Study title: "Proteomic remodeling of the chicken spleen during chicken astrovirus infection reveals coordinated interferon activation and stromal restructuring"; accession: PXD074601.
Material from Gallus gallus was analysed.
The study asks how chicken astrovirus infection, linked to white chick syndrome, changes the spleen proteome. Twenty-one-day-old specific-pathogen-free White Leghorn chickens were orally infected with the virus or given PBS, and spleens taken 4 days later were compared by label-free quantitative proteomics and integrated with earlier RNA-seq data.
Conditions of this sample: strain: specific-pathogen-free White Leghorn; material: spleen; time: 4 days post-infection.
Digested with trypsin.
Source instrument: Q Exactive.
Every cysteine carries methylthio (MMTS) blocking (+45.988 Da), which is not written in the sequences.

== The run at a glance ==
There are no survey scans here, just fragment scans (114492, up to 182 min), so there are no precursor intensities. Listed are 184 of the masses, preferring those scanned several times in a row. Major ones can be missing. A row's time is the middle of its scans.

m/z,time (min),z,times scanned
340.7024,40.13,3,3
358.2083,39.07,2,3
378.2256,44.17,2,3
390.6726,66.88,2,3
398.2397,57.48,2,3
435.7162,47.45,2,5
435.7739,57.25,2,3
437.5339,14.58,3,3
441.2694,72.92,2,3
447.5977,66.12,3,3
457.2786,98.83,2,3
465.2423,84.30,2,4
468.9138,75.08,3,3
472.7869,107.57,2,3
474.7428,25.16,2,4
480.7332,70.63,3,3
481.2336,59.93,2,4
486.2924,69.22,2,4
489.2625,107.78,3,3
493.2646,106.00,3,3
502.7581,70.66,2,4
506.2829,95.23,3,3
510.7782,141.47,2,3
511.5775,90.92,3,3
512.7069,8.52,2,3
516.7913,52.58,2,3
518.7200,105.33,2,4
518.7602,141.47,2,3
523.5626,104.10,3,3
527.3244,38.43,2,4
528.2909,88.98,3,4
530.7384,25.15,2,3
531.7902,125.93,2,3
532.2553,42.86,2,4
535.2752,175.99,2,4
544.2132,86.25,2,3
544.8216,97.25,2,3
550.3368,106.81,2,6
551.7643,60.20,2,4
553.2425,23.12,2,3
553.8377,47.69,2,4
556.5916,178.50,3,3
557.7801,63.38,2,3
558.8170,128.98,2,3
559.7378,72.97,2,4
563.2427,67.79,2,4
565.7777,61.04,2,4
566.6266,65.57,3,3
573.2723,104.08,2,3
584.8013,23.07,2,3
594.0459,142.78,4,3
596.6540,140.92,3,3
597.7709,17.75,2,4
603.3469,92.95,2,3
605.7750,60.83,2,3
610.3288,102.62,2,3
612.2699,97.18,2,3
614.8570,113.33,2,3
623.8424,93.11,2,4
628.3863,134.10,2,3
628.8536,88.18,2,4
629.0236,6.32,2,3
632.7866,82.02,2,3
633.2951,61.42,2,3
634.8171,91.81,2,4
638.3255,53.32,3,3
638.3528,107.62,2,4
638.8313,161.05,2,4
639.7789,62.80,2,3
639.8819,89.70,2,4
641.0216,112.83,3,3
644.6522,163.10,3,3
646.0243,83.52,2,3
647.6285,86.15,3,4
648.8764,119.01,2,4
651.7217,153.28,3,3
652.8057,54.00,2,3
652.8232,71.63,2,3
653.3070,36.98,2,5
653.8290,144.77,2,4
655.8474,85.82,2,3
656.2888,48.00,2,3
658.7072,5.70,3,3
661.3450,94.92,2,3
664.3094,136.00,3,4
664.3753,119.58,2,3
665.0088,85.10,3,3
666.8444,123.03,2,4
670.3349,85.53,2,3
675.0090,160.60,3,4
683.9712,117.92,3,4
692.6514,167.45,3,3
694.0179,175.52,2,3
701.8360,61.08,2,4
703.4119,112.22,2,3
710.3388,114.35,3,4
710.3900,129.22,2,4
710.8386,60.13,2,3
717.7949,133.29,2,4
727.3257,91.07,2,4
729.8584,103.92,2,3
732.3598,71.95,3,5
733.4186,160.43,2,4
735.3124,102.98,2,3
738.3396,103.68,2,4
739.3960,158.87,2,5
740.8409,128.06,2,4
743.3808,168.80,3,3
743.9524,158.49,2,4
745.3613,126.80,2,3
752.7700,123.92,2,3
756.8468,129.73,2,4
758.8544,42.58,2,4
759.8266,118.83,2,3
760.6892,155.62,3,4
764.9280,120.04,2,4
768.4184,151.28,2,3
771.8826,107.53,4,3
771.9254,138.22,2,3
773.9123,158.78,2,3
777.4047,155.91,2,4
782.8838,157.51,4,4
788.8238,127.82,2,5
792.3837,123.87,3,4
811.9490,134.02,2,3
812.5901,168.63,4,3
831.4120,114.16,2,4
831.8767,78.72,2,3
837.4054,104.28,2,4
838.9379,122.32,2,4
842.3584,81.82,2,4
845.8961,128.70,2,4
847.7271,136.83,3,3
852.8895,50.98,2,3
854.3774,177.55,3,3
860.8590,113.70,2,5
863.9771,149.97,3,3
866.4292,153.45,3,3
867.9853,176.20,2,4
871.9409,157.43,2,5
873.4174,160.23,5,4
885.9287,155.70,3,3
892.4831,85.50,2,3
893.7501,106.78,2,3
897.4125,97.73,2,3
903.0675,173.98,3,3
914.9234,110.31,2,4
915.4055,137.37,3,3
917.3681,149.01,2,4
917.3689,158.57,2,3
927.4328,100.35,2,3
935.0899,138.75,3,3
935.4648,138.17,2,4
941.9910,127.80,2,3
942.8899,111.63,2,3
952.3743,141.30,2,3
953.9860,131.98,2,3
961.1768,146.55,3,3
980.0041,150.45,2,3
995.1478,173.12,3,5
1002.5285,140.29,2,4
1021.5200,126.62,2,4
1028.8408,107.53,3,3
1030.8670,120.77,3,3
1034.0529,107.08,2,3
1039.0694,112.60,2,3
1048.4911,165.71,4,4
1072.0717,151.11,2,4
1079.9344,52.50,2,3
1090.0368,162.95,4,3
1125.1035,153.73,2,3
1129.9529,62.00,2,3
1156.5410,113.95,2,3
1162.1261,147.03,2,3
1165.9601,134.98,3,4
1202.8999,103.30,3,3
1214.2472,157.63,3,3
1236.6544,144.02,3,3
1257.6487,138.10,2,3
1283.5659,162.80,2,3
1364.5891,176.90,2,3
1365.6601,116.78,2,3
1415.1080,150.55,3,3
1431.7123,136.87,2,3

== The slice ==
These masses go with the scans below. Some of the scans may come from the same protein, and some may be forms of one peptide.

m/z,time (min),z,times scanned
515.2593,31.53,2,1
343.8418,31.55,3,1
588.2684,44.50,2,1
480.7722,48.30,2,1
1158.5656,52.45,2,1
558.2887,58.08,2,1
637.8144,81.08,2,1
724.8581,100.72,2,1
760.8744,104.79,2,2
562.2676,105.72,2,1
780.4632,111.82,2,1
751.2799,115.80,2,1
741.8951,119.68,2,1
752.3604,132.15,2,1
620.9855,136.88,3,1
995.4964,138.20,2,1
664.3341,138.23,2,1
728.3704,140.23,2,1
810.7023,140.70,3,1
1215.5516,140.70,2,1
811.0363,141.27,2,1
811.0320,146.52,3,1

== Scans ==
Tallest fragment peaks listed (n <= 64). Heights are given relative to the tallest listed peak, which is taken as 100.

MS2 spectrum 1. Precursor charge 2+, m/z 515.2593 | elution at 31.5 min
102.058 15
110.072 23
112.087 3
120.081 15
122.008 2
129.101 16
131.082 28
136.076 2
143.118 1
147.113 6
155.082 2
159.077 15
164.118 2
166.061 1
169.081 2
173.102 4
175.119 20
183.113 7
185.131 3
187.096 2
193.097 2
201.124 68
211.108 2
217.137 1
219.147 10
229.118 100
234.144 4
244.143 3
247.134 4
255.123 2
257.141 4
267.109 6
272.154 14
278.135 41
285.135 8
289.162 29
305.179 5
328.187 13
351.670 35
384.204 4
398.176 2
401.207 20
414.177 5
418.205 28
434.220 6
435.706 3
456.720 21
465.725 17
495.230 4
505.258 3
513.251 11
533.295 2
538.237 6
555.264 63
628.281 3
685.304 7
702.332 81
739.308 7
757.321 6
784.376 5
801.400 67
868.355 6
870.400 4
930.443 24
Ion assignments: 110.072 (immonium H) | 112.087 (immonium R-NH3) | 120.081 (immonium F) | 175.119 (y1) | 201.124 (a2) | 211.108 (b2-H2O) | 229.118 (b2) | 257.141 (internal FH-CO) | 267.109 (internal HE) | 278.135 (y4(2+)) | 285.135 (internal FH) | 289.162 (y2) | 328.187 (b3) | 351.670 (y5(2+)) | 384.204 (internal VFH) | 401.207 (y6(2+)) | 414.177 (internal FHE) | 418.205 (y3) | 456.720 (y7-H2O(2+)) | 465.725 (y7(2+)) | 538.237 (y4-NH3) | 555.264 (y4) | 685.304 (y5-NH3) | 702.332 (y5) | 784.376 (y6-NH3) | 801.400 (y6) | 930.443 (y7)
Putative IDs:
1) VEVFHENR: 99%
Protein: Soluble scavenger receptor cysteine-rich domain-containing protein SSC5D (PIT54, A0A8V0XEL0)

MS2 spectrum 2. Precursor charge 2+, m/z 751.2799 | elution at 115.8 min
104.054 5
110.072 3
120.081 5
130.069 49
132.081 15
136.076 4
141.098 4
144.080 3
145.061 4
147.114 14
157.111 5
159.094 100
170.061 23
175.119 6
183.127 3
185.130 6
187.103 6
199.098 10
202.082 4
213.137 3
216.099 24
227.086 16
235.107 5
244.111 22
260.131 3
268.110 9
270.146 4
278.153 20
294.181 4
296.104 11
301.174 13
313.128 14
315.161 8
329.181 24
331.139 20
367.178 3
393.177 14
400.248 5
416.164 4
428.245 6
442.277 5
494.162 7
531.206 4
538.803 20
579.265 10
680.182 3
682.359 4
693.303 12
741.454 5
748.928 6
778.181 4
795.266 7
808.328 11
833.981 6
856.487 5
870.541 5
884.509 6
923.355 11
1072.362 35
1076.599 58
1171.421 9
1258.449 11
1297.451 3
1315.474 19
Ion assignments: 104.054 (immonium M) | 145.061 (internal GS) | 147.114 (y1) | 159.094 (immonium W) | 244.111 (b2) | 278.153 (y2) | 313.128 (b3-H2O) | 331.139 (b3) | 393.177 (y3) | 579.265 (y4) | 693.303 (y5) | 808.328 (y6) | 923.355 (y7) | 1072.362 (y8) | 1171.421 (y9) | 1258.449 (y10) | 1297.451 (y11-H2O) | 1315.474 (y11)
Putative IDs:
1) WGSVCDDNWDMK: 99%
Protein: Soluble scavenger receptor cysteine-rich domain-containing protein SSC5D (PIT54, A0A8V0XEL0)

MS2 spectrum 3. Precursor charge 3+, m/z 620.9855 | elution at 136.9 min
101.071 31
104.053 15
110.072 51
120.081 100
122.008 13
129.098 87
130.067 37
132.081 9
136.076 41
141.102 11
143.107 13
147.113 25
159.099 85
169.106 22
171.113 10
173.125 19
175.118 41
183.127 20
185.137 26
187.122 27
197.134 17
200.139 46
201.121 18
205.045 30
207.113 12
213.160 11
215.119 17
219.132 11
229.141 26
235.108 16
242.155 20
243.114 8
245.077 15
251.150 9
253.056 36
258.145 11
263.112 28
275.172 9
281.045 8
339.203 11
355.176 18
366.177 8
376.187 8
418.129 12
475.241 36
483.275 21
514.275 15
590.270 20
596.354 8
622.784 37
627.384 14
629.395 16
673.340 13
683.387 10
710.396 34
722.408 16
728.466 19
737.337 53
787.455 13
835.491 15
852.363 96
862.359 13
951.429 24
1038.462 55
Ion assignments: 120.081 (immonium F) | 175.118 (y1) | 200.139 (a2) | 339.203 (b3-NH3) | 355.176 (internal PAW) | 475.241 (y3) | 590.270 (y4) | 710.396 (b6) | 737.337 (y5) | 852.363 (y6) | 951.429 (y7) | 1038.462 (y8)
Putative IDs:
1) NIKPAWLSVDFDNWR: 99%
Protein: Prostaglandin E synthase 3 (cytosolic)-like (PTGES3L, A0A8V0ZPX6)

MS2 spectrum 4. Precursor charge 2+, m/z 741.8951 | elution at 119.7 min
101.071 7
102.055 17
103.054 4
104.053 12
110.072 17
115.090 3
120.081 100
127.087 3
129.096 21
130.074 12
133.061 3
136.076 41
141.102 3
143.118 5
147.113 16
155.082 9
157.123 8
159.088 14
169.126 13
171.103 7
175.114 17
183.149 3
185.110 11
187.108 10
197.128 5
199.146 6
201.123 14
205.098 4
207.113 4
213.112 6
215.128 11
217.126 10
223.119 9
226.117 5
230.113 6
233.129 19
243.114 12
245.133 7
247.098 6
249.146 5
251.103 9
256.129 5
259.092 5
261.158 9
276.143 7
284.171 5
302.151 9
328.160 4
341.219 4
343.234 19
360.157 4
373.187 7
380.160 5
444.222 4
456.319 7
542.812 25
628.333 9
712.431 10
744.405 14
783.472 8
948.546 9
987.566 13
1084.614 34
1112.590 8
Ion assignments: 101.071 (immonium Q) | 120.081 (immonium F) | 127.087 (internal PG-CO) | 136.076 (immonium Y) | 147.113 (y1) | 155.082 (internal PG) | 197.128 (internal PV) | 205.098 (internal GF) | 251.103 (b2) | 302.151 (internal FPG) | 328.160 (internal AAQG) | 343.234 (y3) | 373.187 (internal PGFA) | 380.160 (b3-H2O) | 444.222 (internal PGFAA) | 456.319 (y4) | 542.812 (y11(2+)) | 712.431 (y7) | 783.472 (y8) | 987.566 (y10) | 1084.614 (y11)
Putative IDs:
1) YSFPGFAAQGLPVK as its M+1 isotope: 99%
Protein: Nucleolar protein interacting with the FHA domain of MKI67 (NIFK, A0A8V0ZLX0)

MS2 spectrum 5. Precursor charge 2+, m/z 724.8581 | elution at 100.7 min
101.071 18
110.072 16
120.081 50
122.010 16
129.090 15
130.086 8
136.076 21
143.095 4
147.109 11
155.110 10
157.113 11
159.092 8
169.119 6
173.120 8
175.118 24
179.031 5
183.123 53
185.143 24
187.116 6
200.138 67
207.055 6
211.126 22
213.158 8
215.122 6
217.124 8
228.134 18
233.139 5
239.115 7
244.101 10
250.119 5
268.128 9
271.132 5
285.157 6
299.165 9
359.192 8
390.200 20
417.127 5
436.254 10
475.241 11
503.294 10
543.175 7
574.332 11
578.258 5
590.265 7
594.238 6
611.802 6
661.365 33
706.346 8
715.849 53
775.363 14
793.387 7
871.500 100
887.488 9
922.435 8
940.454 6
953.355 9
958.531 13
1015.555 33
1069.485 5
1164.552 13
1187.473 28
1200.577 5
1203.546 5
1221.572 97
Ion assignments: 101.071 (a1) | 175.118 (y1) | 200.138 (a2) | 228.134 (b2) | 268.128 (b3-NH3) | 285.157 (b3) | 417.127 (b4-NH3) | 436.254 (y9(2+)) | 503.294 (y5) | 574.332 (y6) | 661.365 (y7) | 715.849 (precursor-H2O(2+)) | 871.500 (y9) | 958.531 (y10) | 1015.555 (y11) | 1164.552 (y12) | 1203.546 (b13) | 1221.572 (y13)
Putative IDs:
1) QVGCGSPLSALGSAR: 90%
Protein: Soluble scavenger receptor cysteine-rich domain-containing protein SSC5D (PIT54, A0A8V0XEL0)

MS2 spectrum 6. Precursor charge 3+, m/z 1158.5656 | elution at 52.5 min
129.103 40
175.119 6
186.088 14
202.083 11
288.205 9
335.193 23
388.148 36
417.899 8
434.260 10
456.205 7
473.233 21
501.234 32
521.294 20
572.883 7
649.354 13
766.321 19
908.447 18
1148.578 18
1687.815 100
Ion assignments: no assignments
Putative IDs: unidentified
Seems to contain ions of: ANSDLKPQADQSPSDLQSVSTK [z=2] - 186.088 (b2) | 335.193 (y3) | 388.148 (b4) | 434.260 (y4) | 521.294 (y5) | 649.354 (y6) | 1148.578 (y11) | 1687.815 (y16)

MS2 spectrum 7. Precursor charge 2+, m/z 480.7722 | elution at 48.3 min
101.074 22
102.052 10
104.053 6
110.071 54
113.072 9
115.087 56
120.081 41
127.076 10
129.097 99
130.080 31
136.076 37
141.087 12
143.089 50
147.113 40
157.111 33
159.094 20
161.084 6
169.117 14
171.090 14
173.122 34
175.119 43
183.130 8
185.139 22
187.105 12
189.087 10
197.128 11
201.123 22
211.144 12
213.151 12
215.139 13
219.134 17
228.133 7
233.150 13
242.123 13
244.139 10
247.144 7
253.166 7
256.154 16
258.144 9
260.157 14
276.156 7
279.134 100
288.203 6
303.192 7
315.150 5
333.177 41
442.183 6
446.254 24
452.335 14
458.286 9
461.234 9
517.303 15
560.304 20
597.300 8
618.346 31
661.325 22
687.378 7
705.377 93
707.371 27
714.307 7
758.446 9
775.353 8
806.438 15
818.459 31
Ion assignments: 147.113 (y1) | 187.105 (b2) | 258.144 (b5(2+)) | 276.156 (y2) | 333.177 (y3) | 446.254 (y4) | 517.303 (y5)
Putative IDs:
1) VSEKALGEK: 70%
2) other: 30%
Protein: Structure-specific endonuclease subunit SLX4 (SLX4, A0A8V0YNU3), if the peptide is right

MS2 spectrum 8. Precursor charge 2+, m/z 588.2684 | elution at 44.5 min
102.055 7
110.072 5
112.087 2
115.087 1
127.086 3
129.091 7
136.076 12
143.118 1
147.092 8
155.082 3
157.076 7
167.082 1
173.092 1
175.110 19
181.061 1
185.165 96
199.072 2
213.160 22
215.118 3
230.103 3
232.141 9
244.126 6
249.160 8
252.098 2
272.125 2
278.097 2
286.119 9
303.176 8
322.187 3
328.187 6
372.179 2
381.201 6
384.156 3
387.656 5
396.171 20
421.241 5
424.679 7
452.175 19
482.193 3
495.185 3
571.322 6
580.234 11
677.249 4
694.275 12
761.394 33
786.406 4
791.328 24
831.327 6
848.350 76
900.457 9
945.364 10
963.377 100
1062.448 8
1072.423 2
Ion assignments: 112.087 (immonium R-NH3) | 127.086 (internal GP-CO) | 155.082 (internal GP) | 185.165 (a2) | 213.160 (b2) | 232.141 (y2) | 272.125 (internal VDG) | 303.176 (y3) | 328.187 (b3) | 387.656 (y7-NH3(2+)) | 396.171 (y7(2+)) | 424.679 (y8(2+)) | 452.175 (y4) | 482.193 (y9(2+)) | 580.234 (y5) | 677.249 (y6-NH3) | 694.275 (y6) | 791.328 (y7) | 831.327 (y8-NH3) | 848.350 (y8) | 945.364 (y9-H2O) | 963.377 (y9) | 1062.448 (y10)
Putative IDs:
1) LVDGPNQCAGR: 99%
Protein: Soluble scavenger receptor cysteine-rich domain-containing protein SSC5D (PIT54, A0A8V0XEL0)

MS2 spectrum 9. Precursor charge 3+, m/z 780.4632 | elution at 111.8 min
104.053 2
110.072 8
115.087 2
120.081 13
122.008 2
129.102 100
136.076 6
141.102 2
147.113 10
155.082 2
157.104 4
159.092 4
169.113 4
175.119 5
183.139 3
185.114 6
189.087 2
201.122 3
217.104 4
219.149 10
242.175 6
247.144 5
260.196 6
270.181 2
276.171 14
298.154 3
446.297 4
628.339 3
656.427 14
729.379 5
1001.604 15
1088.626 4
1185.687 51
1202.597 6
Ion assignments: no assignments
Putative IDs: unknown

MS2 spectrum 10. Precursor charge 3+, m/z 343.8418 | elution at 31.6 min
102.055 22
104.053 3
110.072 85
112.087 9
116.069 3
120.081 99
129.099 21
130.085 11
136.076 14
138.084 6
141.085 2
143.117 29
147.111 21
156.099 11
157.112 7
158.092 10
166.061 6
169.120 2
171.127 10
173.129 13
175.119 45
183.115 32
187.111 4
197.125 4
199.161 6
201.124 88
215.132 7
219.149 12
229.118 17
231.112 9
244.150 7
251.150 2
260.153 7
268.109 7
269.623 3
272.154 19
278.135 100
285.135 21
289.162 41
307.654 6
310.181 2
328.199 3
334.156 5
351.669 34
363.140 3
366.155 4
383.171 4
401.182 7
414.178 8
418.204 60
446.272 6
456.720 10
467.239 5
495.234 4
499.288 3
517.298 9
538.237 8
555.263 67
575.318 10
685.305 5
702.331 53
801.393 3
Same neutral mass as scan 1, at another charge and at about the same time. Shared peaks include that scan's y1, y2, y3, y4, y4(2+), y5, y5(2+) and y6.
Ion assignments: 102.055 (immonium E) | 110.072 (immonium H) | 112.087 (immonium R-NH3) | 120.081 (immonium F) | 158.092 (y1-NH3) | 175.119 (y1) | 201.124 (a2) | 229.118 (b2) | 269.623 (y4-NH3(2+)) | 278.135 (y4(2+)) | 285.135 (internal FH) | 289.162 (y2) | 351.669 (y5(2+)) | 401.182 (y3-NH3) | 414.178 (internal FHE) | 418.204 (y3) | 456.720 (y7-H2O(2+)) | 538.237 (y4-NH3) | 555.263 (y4) | 685.305 (y5-NH3) | 702.331 (y5) | 801.393 (y6)
Putative IDs:
1) VEVFHENR: 99%
Protein: Soluble scavenger receptor cysteine-rich domain-containing protein SSC5D (PIT54, A0A8V0XEL0)

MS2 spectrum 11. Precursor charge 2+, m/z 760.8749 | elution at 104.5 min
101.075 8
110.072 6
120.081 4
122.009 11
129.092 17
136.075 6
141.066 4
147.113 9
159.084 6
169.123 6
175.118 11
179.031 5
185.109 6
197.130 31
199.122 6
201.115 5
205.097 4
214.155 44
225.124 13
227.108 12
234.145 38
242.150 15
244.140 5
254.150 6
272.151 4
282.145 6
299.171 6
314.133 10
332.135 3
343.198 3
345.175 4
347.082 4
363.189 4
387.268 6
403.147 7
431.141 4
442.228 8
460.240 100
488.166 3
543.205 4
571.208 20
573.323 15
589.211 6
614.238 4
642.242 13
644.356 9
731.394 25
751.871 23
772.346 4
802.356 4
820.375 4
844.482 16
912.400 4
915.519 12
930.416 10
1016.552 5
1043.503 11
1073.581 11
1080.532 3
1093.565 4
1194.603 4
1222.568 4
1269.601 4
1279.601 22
Ion assignments: 147.113 (y1) | 214.155 (a2) | 225.124 (b2-NH3) | 234.145 (y2) | 242.150 (b2) | 282.145 (b3-NH3) | 299.171 (b3) | 314.133 (internal PES) | 343.198 (internal GTAL) | 345.175 (y3-H2O) | 363.189 (y3) | 431.141 (b4-NH3) | 442.228 (y4-H2O) | 460.240 (y4) | 488.166 (b5-NH3) | 573.323 (y5) | 589.211 (b6-NH3) | 644.356 (y6) | 731.394 (y7) | 751.871 (precursor-H2O(2+)) | 772.346 (b8-H2O) | 844.482 (y8) | 915.519 (y9) | 930.416 (b10-H2O) | 1016.552 (y10) | 1043.503 (b11-H2O) | 1073.581 (y11) | 1222.568 (y12) | 1269.601 (b13-H2O) | 1279.601 (y13)
Putative IDs:
1) QLGCGTALSALPESK: 99%
Protein: Soluble scavenger receptor cysteine-rich domain-containing protein SSC5D (PIT54, A0A8V0XEL0)

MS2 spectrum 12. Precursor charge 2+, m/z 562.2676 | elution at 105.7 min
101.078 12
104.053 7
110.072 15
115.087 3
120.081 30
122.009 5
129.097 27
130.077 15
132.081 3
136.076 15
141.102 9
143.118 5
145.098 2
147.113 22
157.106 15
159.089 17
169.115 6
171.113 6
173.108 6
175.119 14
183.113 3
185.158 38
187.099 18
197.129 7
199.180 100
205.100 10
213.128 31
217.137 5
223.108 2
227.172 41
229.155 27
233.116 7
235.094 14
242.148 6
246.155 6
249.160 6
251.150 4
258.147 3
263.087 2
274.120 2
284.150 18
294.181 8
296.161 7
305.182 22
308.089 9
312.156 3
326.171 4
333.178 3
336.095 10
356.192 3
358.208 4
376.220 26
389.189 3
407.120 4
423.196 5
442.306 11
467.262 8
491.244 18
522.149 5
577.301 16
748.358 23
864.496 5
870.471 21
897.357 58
Ion assignments: 147.113 (y1) | 159.089 (immonium W) | 199.180 (a2) | 227.172 (b2) | 305.182 (y3) | 358.208 (y4-H2O) | 376.220 (y4) | 407.120 (internal CWA) | 491.244 (y5) | 522.149 (internal CWAD) | 748.358 (y7) | 897.357 (y8)
Putative IDs:
1) LLCWADAGTK: 99%
Protein: Nidogen 2 (NID2, A0A8V0ZBR8)

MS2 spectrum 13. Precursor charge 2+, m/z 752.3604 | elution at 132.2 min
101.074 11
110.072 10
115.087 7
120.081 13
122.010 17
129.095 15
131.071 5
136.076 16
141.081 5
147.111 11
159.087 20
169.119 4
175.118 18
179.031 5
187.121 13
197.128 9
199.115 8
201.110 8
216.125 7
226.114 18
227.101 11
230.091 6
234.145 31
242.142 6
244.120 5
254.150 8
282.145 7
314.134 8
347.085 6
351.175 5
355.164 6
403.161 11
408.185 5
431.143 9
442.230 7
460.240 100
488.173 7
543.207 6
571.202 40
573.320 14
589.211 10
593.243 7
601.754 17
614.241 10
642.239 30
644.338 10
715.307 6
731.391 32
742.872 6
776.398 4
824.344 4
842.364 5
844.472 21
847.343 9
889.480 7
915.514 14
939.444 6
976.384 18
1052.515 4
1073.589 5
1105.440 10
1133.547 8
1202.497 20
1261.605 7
Against scan 11, the neutral mass is about 17.03 Da lighter. The peaks in common include scan 11's y1, y2, y4, y5, y7, y8, y9 and y11. Shifted by that mass: that scan's b3 to 282.145.
Ion assignments: 147.111 (y1) | 197.128 (a2) | 227.101 (internal PE) | 234.145 (y2) | 254.150 (a3) | 282.145 (b3) | 314.134 (internal PES) | 431.143 (b4) | 442.230 (y4-H2O) | 460.240 (y4) | 488.173 (b5) | 571.202 (b6-H2O) | 573.320 (y5) | 589.211 (b6) | 642.239 (b7-H2O) | 731.391 (y7) | 842.364 (b9-H2O) | 844.472 (y8) | 915.514 (y9) | 1073.589 (y11) | 1261.605 (y13-H2O)
Putative IDs:
1) [-17.0265]-QLGCGTALSALPESK: 99%
Protein: Soluble scavenger receptor cysteine-rich domain-containing protein SSC5D (PIT54, A0A8V0XEL0)

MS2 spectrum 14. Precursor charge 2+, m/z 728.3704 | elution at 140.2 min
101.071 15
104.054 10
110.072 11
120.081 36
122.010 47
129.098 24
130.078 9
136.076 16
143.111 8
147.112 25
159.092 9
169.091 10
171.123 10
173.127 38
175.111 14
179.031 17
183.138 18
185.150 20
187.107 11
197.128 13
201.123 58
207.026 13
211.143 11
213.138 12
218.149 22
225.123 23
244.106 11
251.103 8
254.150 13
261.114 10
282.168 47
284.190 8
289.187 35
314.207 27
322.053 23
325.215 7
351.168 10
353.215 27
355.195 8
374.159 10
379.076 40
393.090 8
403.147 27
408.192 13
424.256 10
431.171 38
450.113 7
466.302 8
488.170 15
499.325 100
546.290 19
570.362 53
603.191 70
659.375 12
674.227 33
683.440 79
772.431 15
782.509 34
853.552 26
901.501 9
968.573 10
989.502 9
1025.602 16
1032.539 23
Ion assignments: 101.071 (immonium Q) | 147.112 (y1) | 179.031 (internal GC-CO) | 197.128 (a2) | 201.123 (y2-NH3) | 207.026 (internal GC) | 211.143 (internal PI) | 218.149 (y2) | 225.123 (b2) | 254.150 (a3) | 289.187 (y3) | 322.053 (internal CGD) | 353.215 (internal APIA) | 379.076 (internal GCGD) | 393.090 (internal CGDA) | 488.170 (b5) | 499.325 (y5) | 570.362 (y6) | 603.191 (b6) | 674.227 (b7) | 683.440 (y7) | 782.509 (y8) | 853.552 (y9) | 968.573 (y10) | 1025.602 (y11)
Putative IDs:
1) [-17.0265]-QLGCGDAVLAPIAAK: 99%
Protein: Soluble scavenger receptor cysteine-rich domain-containing protein SSC5D (PIT54, A0A8V0XEL0)

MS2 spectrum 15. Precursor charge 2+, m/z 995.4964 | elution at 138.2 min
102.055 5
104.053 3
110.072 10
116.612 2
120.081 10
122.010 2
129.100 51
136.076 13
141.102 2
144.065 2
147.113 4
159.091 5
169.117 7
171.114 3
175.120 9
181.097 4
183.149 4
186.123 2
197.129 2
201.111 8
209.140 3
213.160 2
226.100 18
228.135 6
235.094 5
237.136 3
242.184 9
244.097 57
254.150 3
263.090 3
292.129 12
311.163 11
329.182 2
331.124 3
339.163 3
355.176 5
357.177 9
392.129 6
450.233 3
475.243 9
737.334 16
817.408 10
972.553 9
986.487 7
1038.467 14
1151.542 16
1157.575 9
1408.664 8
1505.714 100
Compared with scan 3, this peptide measures about 129.04 Da heavier. The peaks in common include that scan's y1, y3, y5 and y8.
Ion assignments: 102.055 (a1) | 120.081 (immonium F) | 159.091 (immonium W) | 175.120 (y1) | 228.135 (internal NI) | 244.097 (b2) | 329.182 (a3) | 339.163 (b3-H2O) | 355.176 (internal PAW) | 357.177 (b3) | 475.243 (y3) | 737.334 (y5) | 817.408 (y13(2+)) | 986.487 (precursor-H2O(2+)) | 1038.467 (y8) | 1151.542 (y9) | 1408.664 (y11) | 1505.714 (y12)
Putative IDs:
1) ENIKPAWLSVDFDNWR: 99%
Protein: Prostaglandin E synthase 3 (cytosolic)-like (PTGES3L, A0A8V0ZPX6)

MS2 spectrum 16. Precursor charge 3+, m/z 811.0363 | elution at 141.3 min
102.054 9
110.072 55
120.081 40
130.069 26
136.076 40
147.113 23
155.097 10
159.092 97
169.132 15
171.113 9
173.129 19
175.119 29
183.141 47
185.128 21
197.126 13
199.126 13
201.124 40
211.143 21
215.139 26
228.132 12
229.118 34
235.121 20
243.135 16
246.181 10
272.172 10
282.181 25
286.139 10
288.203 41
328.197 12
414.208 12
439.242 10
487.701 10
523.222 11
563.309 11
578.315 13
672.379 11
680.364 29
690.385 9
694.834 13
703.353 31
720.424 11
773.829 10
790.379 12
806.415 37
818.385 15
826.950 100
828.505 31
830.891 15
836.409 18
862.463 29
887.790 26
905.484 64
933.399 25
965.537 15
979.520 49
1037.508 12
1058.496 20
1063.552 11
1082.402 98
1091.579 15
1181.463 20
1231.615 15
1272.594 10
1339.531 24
Ion assignments: 102.054 (immonium E) | 110.072 (immonium H) | 159.092 (immonium W) | 175.119 (y1) | 201.124 (a2) | 229.118 (b2) | 288.203 (y2) | 703.353 (y5) | 806.415 (b7) | 818.385 (y6) | 905.484 (b8) | 933.399 (y7) | 1082.402 (y8) | 1181.463 (y9) | 1231.615 (b11-H2O) | 1339.531 (y11)
Putative IDs:
1) VEVLHNNVWGTVCDDNWDLR as its M+1 isotope: 99%
Protein: Soluble scavenger receptor cysteine-rich domain-containing protein SSC5D (PIT54, A0A8V0XEL0)

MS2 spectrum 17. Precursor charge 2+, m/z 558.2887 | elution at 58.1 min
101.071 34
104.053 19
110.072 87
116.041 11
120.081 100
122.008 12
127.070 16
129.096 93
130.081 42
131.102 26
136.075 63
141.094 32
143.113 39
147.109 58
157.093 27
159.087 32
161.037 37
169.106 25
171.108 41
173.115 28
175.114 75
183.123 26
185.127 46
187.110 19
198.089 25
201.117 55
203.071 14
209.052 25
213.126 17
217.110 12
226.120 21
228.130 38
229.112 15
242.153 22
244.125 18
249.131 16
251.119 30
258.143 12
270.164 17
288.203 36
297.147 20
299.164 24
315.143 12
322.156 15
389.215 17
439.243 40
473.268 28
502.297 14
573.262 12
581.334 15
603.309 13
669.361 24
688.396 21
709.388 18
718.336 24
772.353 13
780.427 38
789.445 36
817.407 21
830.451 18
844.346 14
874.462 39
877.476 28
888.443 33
Ion assignments: 101.071 (a2) | 228.130 (b3) | 603.309 (y5) | 718.336 (y6) | 817.407 (y7) | 888.443 (y8)
Putative IDs:
1) GAVAVDEALDR: 80%
2) other: 20%
Protein: B-cell scaffold protein with ankyrin repeats (BANK1, A0A8V0XHD6), if the peptide is right

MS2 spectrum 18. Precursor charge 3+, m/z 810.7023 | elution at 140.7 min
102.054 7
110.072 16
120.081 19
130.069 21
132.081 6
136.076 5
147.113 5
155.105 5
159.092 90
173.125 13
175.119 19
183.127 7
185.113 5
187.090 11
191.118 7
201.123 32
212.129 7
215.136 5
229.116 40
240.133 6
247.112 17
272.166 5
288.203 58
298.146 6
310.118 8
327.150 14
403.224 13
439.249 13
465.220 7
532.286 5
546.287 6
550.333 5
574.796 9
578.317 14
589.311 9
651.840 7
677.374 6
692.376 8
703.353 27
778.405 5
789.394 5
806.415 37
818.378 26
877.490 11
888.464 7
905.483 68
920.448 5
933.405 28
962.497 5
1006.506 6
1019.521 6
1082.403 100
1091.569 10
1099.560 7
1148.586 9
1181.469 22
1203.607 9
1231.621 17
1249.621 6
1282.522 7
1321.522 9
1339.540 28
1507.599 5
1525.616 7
Ion assignments: 102.054 (immonium E) | 110.072 (immonium H) | 159.092 (immonium W) | 175.119 (y1) | 201.123 (a2) | 229.116 (b2) | 288.203 (y2) | 465.220 (internal HNNV) | 546.287 (b9(2+)) | 574.796 (b10(2+)) | 589.311 (y4) | 692.376 (b6) | 703.353 (y5) | 789.394 (b7-NH3) | 806.415 (b7) | 818.378 (y6) | 877.490 (a8) | 888.464 (b8-NH3) | 905.483 (b8) | 933.405 (y7) | 1082.403 (y8) | 1091.569 (b9) | 1148.586 (b10) | 1181.469 (y9) | 1231.621 (b11-H2O) | 1249.621 (b11) | 1282.522 (y10) | 1321.522 (y11-H2O) | 1339.540 (y11) | 1507.599 (y12-H2O) | 1525.616 (y12)
Putative IDs:
1) VEVLHNNVWGTVCDDNWDLR: 99%
Protein: Soluble scavenger receptor cysteine-rich domain-containing protein SSC5D (PIT54, A0A8V0XEL0)

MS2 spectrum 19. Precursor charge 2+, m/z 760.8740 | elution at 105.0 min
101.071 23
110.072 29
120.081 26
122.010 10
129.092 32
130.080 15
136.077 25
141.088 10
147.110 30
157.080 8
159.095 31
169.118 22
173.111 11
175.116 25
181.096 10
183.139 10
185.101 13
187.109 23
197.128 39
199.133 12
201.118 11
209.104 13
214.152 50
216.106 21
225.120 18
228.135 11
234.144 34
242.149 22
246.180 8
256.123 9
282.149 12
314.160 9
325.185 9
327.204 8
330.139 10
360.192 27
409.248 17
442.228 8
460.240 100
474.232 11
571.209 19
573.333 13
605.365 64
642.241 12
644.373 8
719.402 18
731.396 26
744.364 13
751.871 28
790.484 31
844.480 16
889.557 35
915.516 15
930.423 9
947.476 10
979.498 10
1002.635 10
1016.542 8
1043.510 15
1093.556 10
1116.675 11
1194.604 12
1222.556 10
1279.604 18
The same precursor as scan 11. The peaks in common include scan 11's b2, y2, y4, y5, y7, y8, y9 and y13.
Ion assignments: 101.071 (a1) | 214.152 (a2) | 225.120 (b2-NH3) | 234.144 (y2) | 242.149 (b2) | 282.149 (b3-NH3) | 442.228 (y4-H2O) | 460.240 (y4) | 573.333 (y5) | 644.373 (y6) | 731.396 (y7) | 751.871 (precursor-H2O(2+)) | 844.480 (y8) | 915.516 (y9) | 930.423 (b10-H2O) | 1043.510 (b11-H2O) | 1279.604 (y13)
Putative IDs:
1) QLGCGTALSALPESK: 99%
Protein: Soluble scavenger receptor cysteine-rich domain-containing protein SSC5D (PIT54, A0A8V0XEL0)

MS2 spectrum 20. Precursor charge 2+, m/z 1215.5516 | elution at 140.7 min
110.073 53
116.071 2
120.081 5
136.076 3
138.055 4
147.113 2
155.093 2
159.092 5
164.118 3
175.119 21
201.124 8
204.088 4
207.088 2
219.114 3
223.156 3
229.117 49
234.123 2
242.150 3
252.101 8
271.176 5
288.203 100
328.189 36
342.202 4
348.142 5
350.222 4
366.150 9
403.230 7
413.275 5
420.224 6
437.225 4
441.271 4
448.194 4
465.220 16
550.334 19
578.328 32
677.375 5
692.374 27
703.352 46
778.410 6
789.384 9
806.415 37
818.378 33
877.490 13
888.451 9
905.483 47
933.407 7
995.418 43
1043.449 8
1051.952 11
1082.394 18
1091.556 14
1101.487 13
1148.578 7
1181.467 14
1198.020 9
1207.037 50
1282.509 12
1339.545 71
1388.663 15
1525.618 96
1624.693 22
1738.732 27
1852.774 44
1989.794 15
The same neutral mass as scan 18, at another charge and at about the same time. Recurring here: scan 18's y5, y6, y7, y8, y9, y10, y11 and y12.
Ion assignments: 110.073 (immonium H) | 159.092 (immonium W) | 175.119 (y1) | 201.124 (a2) | 229.117 (b2) | 271.176 (y2-NH3) | 288.203 (y2) | 328.189 (b3) | 342.202 (internal EVL) | 366.150 (internal HNN) | 403.230 (y3) | 413.275 (a4) | 441.271 (b4) | 465.220 (internal HNNV) | 550.334 (a5) | 578.328 (b5) | 692.374 (b6) | 703.352 (y5) | 789.384 (b7-NH3) | 806.415 (b7) | 818.378 (y6) | 877.490 (a8) | 888.451 (b8-NH3) | 905.483 (b8) | 933.407 (y7) | 995.418 (y16(2+)) | 1043.449 (y17-NH3(2+)) | 1051.952 (y17(2+)) | 1082.394 (y8) | 1091.556 (b9) | 1101.487 (y18(2+)) | 1148.578 (b10) | 1181.467 (y9) | 1207.037 (precursor-NH3(2+)) | 1282.509 (y10) | 1339.545 (y11) | 1525.618 (y12) | 1624.693 (y13) | 1738.732 (y14) | 1852.774 (y15)
Putative IDs:
1) VEVLHNNVWGTVCDDNWDLR: 99%
Protein: Soluble scavenger receptor cysteine-rich domain-containing protein SSC5D (PIT54, A0A8V0XEL0)

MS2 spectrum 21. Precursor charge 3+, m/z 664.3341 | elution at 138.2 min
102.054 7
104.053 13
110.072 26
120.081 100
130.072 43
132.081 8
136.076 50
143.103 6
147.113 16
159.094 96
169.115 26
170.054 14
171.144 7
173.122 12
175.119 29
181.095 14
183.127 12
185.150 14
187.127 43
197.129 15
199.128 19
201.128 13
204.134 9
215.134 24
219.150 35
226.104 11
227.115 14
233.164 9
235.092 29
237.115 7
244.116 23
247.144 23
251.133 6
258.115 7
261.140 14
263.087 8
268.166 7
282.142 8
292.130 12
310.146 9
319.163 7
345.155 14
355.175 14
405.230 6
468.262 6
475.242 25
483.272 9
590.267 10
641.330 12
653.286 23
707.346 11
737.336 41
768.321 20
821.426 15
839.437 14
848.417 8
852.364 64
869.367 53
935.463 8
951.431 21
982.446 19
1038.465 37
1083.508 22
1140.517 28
Ion assignments: 102.054 (a1) | 120.081 (immonium F) | 159.094 (immonium W) | 175.119 (y1) | 355.175 (internal PAW) | 468.262 (internal PAWL) | 475.242 (y3) | 483.272 (internal KPAW) | 590.267 (y4) | 737.336 (y5) | 821.426 (b7-H2O) | 839.437 (b7) | 852.364 (y6) | 951.431 (y7) | 1038.465 (y8)
Putative IDs:
1) ENIKPAWLSVDFDNWR as its M+1 isotope: 99%
Protein: Prostaglandin E synthase 3 (cytosolic)-like (PTGES3L, A0A8V0ZPX6)

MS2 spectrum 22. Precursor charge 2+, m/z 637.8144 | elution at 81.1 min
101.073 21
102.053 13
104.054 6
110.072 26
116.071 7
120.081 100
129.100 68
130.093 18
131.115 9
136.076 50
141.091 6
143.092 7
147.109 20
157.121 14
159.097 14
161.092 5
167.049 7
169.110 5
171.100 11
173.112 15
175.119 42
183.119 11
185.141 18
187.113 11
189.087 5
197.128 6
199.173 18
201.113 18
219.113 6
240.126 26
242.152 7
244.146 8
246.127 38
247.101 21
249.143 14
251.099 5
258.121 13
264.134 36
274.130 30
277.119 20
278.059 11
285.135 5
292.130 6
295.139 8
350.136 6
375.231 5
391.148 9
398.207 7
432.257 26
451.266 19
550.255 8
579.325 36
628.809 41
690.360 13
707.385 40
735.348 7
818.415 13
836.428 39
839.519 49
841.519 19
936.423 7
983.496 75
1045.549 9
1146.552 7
Ion assignments: 101.073 (a1) | 120.081 (immonium F) | 136.076 (immonium Y) | 175.119 (y1) | 264.134 (a2) | 277.119 (internal FE) | 292.130 (b2) | 432.257 (y4) | 579.325 (y5) | 628.809 (precursor-H2O(2+)) | 690.360 (y6-NH3) | 707.385 (y6) | 818.415 (y7-H2O) | 836.428 (y7) | 983.496 (y8) | 1146.552 (y9)
Putative IDs:
1) QYFEQFGTVR: 99%
Protein: Nucleolar protein interacting with the FHA domain of MKI67 (NIFK, A0A8V0ZLX0)

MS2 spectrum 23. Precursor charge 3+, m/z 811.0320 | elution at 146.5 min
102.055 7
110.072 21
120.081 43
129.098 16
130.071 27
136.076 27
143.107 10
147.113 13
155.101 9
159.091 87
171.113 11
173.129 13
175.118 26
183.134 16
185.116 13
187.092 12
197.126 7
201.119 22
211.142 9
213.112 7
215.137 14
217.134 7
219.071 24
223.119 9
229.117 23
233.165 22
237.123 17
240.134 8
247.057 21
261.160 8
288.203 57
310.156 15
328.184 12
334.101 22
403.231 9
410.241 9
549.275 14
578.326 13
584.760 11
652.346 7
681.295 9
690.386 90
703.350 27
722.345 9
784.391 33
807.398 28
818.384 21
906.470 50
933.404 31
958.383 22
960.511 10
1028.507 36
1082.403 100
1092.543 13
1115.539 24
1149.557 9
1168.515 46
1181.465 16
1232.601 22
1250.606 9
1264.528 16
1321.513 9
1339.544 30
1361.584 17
Compared with scan 20, this peptide measures about 0.99 Da heavier. Shared peaks include scan 20's y2, y3, y5, y6, y7, y8, y9 and y11. Moved by the same mass: scan 20's b7 to 807.398, b8 to 906.470, b9 to 1092.543, b10 to 1149.557.
Ion assignments: 102.055 (immonium E) | 110.072 (immonium H) | 159.091 (immonium W) | 175.118 (y1) | 229.117 (b2) | 288.203 (y2) | 328.184 (b3) | 403.231 (y3) | 578.326 (b5) | 703.350 (y5) | 807.398 (b7) | 818.384 (y6) | 906.470 (b8) | 933.404 (y7) | 1082.403 (y8) | 1092.543 (b9) | 1149.557 (b10) | 1181.465 (y9) | 1232.601 (b11-H2O) | 1250.606 (b11) | 1264.528 (y10-H2O) | 1321.513 (y11-H2O) | 1339.544 (y11)
Putative IDs:
1) VEVLHNN[+0.9840]VWGTVCDDNWDLR: 65%
2) VEVLHN[+0.9840]NVWGTVCDDNWDLR: 35%
Localization is not certain.
Protein: Soluble scavenger receptor cysteine-rich domain-containing protein SSC5D (PIT54, A0A8V0XEL0)

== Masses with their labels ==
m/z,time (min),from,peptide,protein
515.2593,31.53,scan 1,VEVFHENR,PIT54
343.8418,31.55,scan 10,VEVFHENR,PIT54
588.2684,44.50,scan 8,LVDGPNQCAGR,PIT54
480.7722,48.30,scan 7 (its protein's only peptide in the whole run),VSEKALGEK (uncertain),"SLX4, if the peptide is right (rests on one peptide)"
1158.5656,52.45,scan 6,unlabelled,-
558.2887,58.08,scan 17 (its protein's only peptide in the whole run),GAVAVDEALDR (uncertain),"BANK1, if the peptide is right (rests on one peptide)"
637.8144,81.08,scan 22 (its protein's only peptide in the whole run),QYFEQFGTVR,NIFK (rests on one peptide)
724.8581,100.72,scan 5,QVGCGSPLSALGSAR,PIT54
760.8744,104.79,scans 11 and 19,QLGCGTALSALPESK,PIT54
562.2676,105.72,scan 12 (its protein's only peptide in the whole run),LLCWADAGTK,NID2 (rests on one peptide)
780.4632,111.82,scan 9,unlabelled,-
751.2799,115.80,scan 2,WGSVCDDNWDMK,PIT54
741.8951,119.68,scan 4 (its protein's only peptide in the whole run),YSFPGFAAQGLPVK as its M+1 isotope,NIFK (rests on one peptide)
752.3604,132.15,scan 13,[-17.0265]-QLGCGTALSALPESK,PIT54
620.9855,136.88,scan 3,NIKPAWLSVDFDNWR,PTGES3L
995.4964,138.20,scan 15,ENIKPAWLSVDFDNWR,PTGES3L
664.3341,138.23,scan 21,ENIKPAWLSVDFDNWR as its M+1 isotope,PTGES3L
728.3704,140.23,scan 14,[-17.0265]-QLGCGDAVLAPIAAK,PIT54
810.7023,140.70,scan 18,VEVLHNNVWGTVCDDNWDLR,PIT54
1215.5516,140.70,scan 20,VEVLHNNVWGTVCDDNWDLR,PIT54
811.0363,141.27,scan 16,VEVLHNNVWGTVCDDNWDLR as its M+1 isotope,PIT54
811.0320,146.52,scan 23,VEVLHNN[+0.9840]VWGTVCDDNWDLR (site uncertain),PIT54

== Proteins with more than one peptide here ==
- Scans 1, 2, 5, 8, 10, 11, 13, 14, 16, 18, 19, 20 and 23: 7 peptides of Soluble scavenger receptor cysteine-rich domain-containing protein SSC5D (PIT54, A0A8V0XEL0). These scans cover residues 217-231, 300-319, 327-341, 399-429 and 437-451 of its 508 residues.
- Scans 3, 15 and 21: 2 peptides of Prostaglandin E synthase 3 (cytosolic)-like (PTGES3L, A0A8V0ZPX6). These scans cover residues 93-108 of its 206 residues.
- Scans 4 and 22: 2 peptides of Nucleolar protein interacting with the FHA domain of MKI67 (NIFK, A0A8V0ZLX0). These scans cover residues 63-72 and 183-196 of its 267 residues.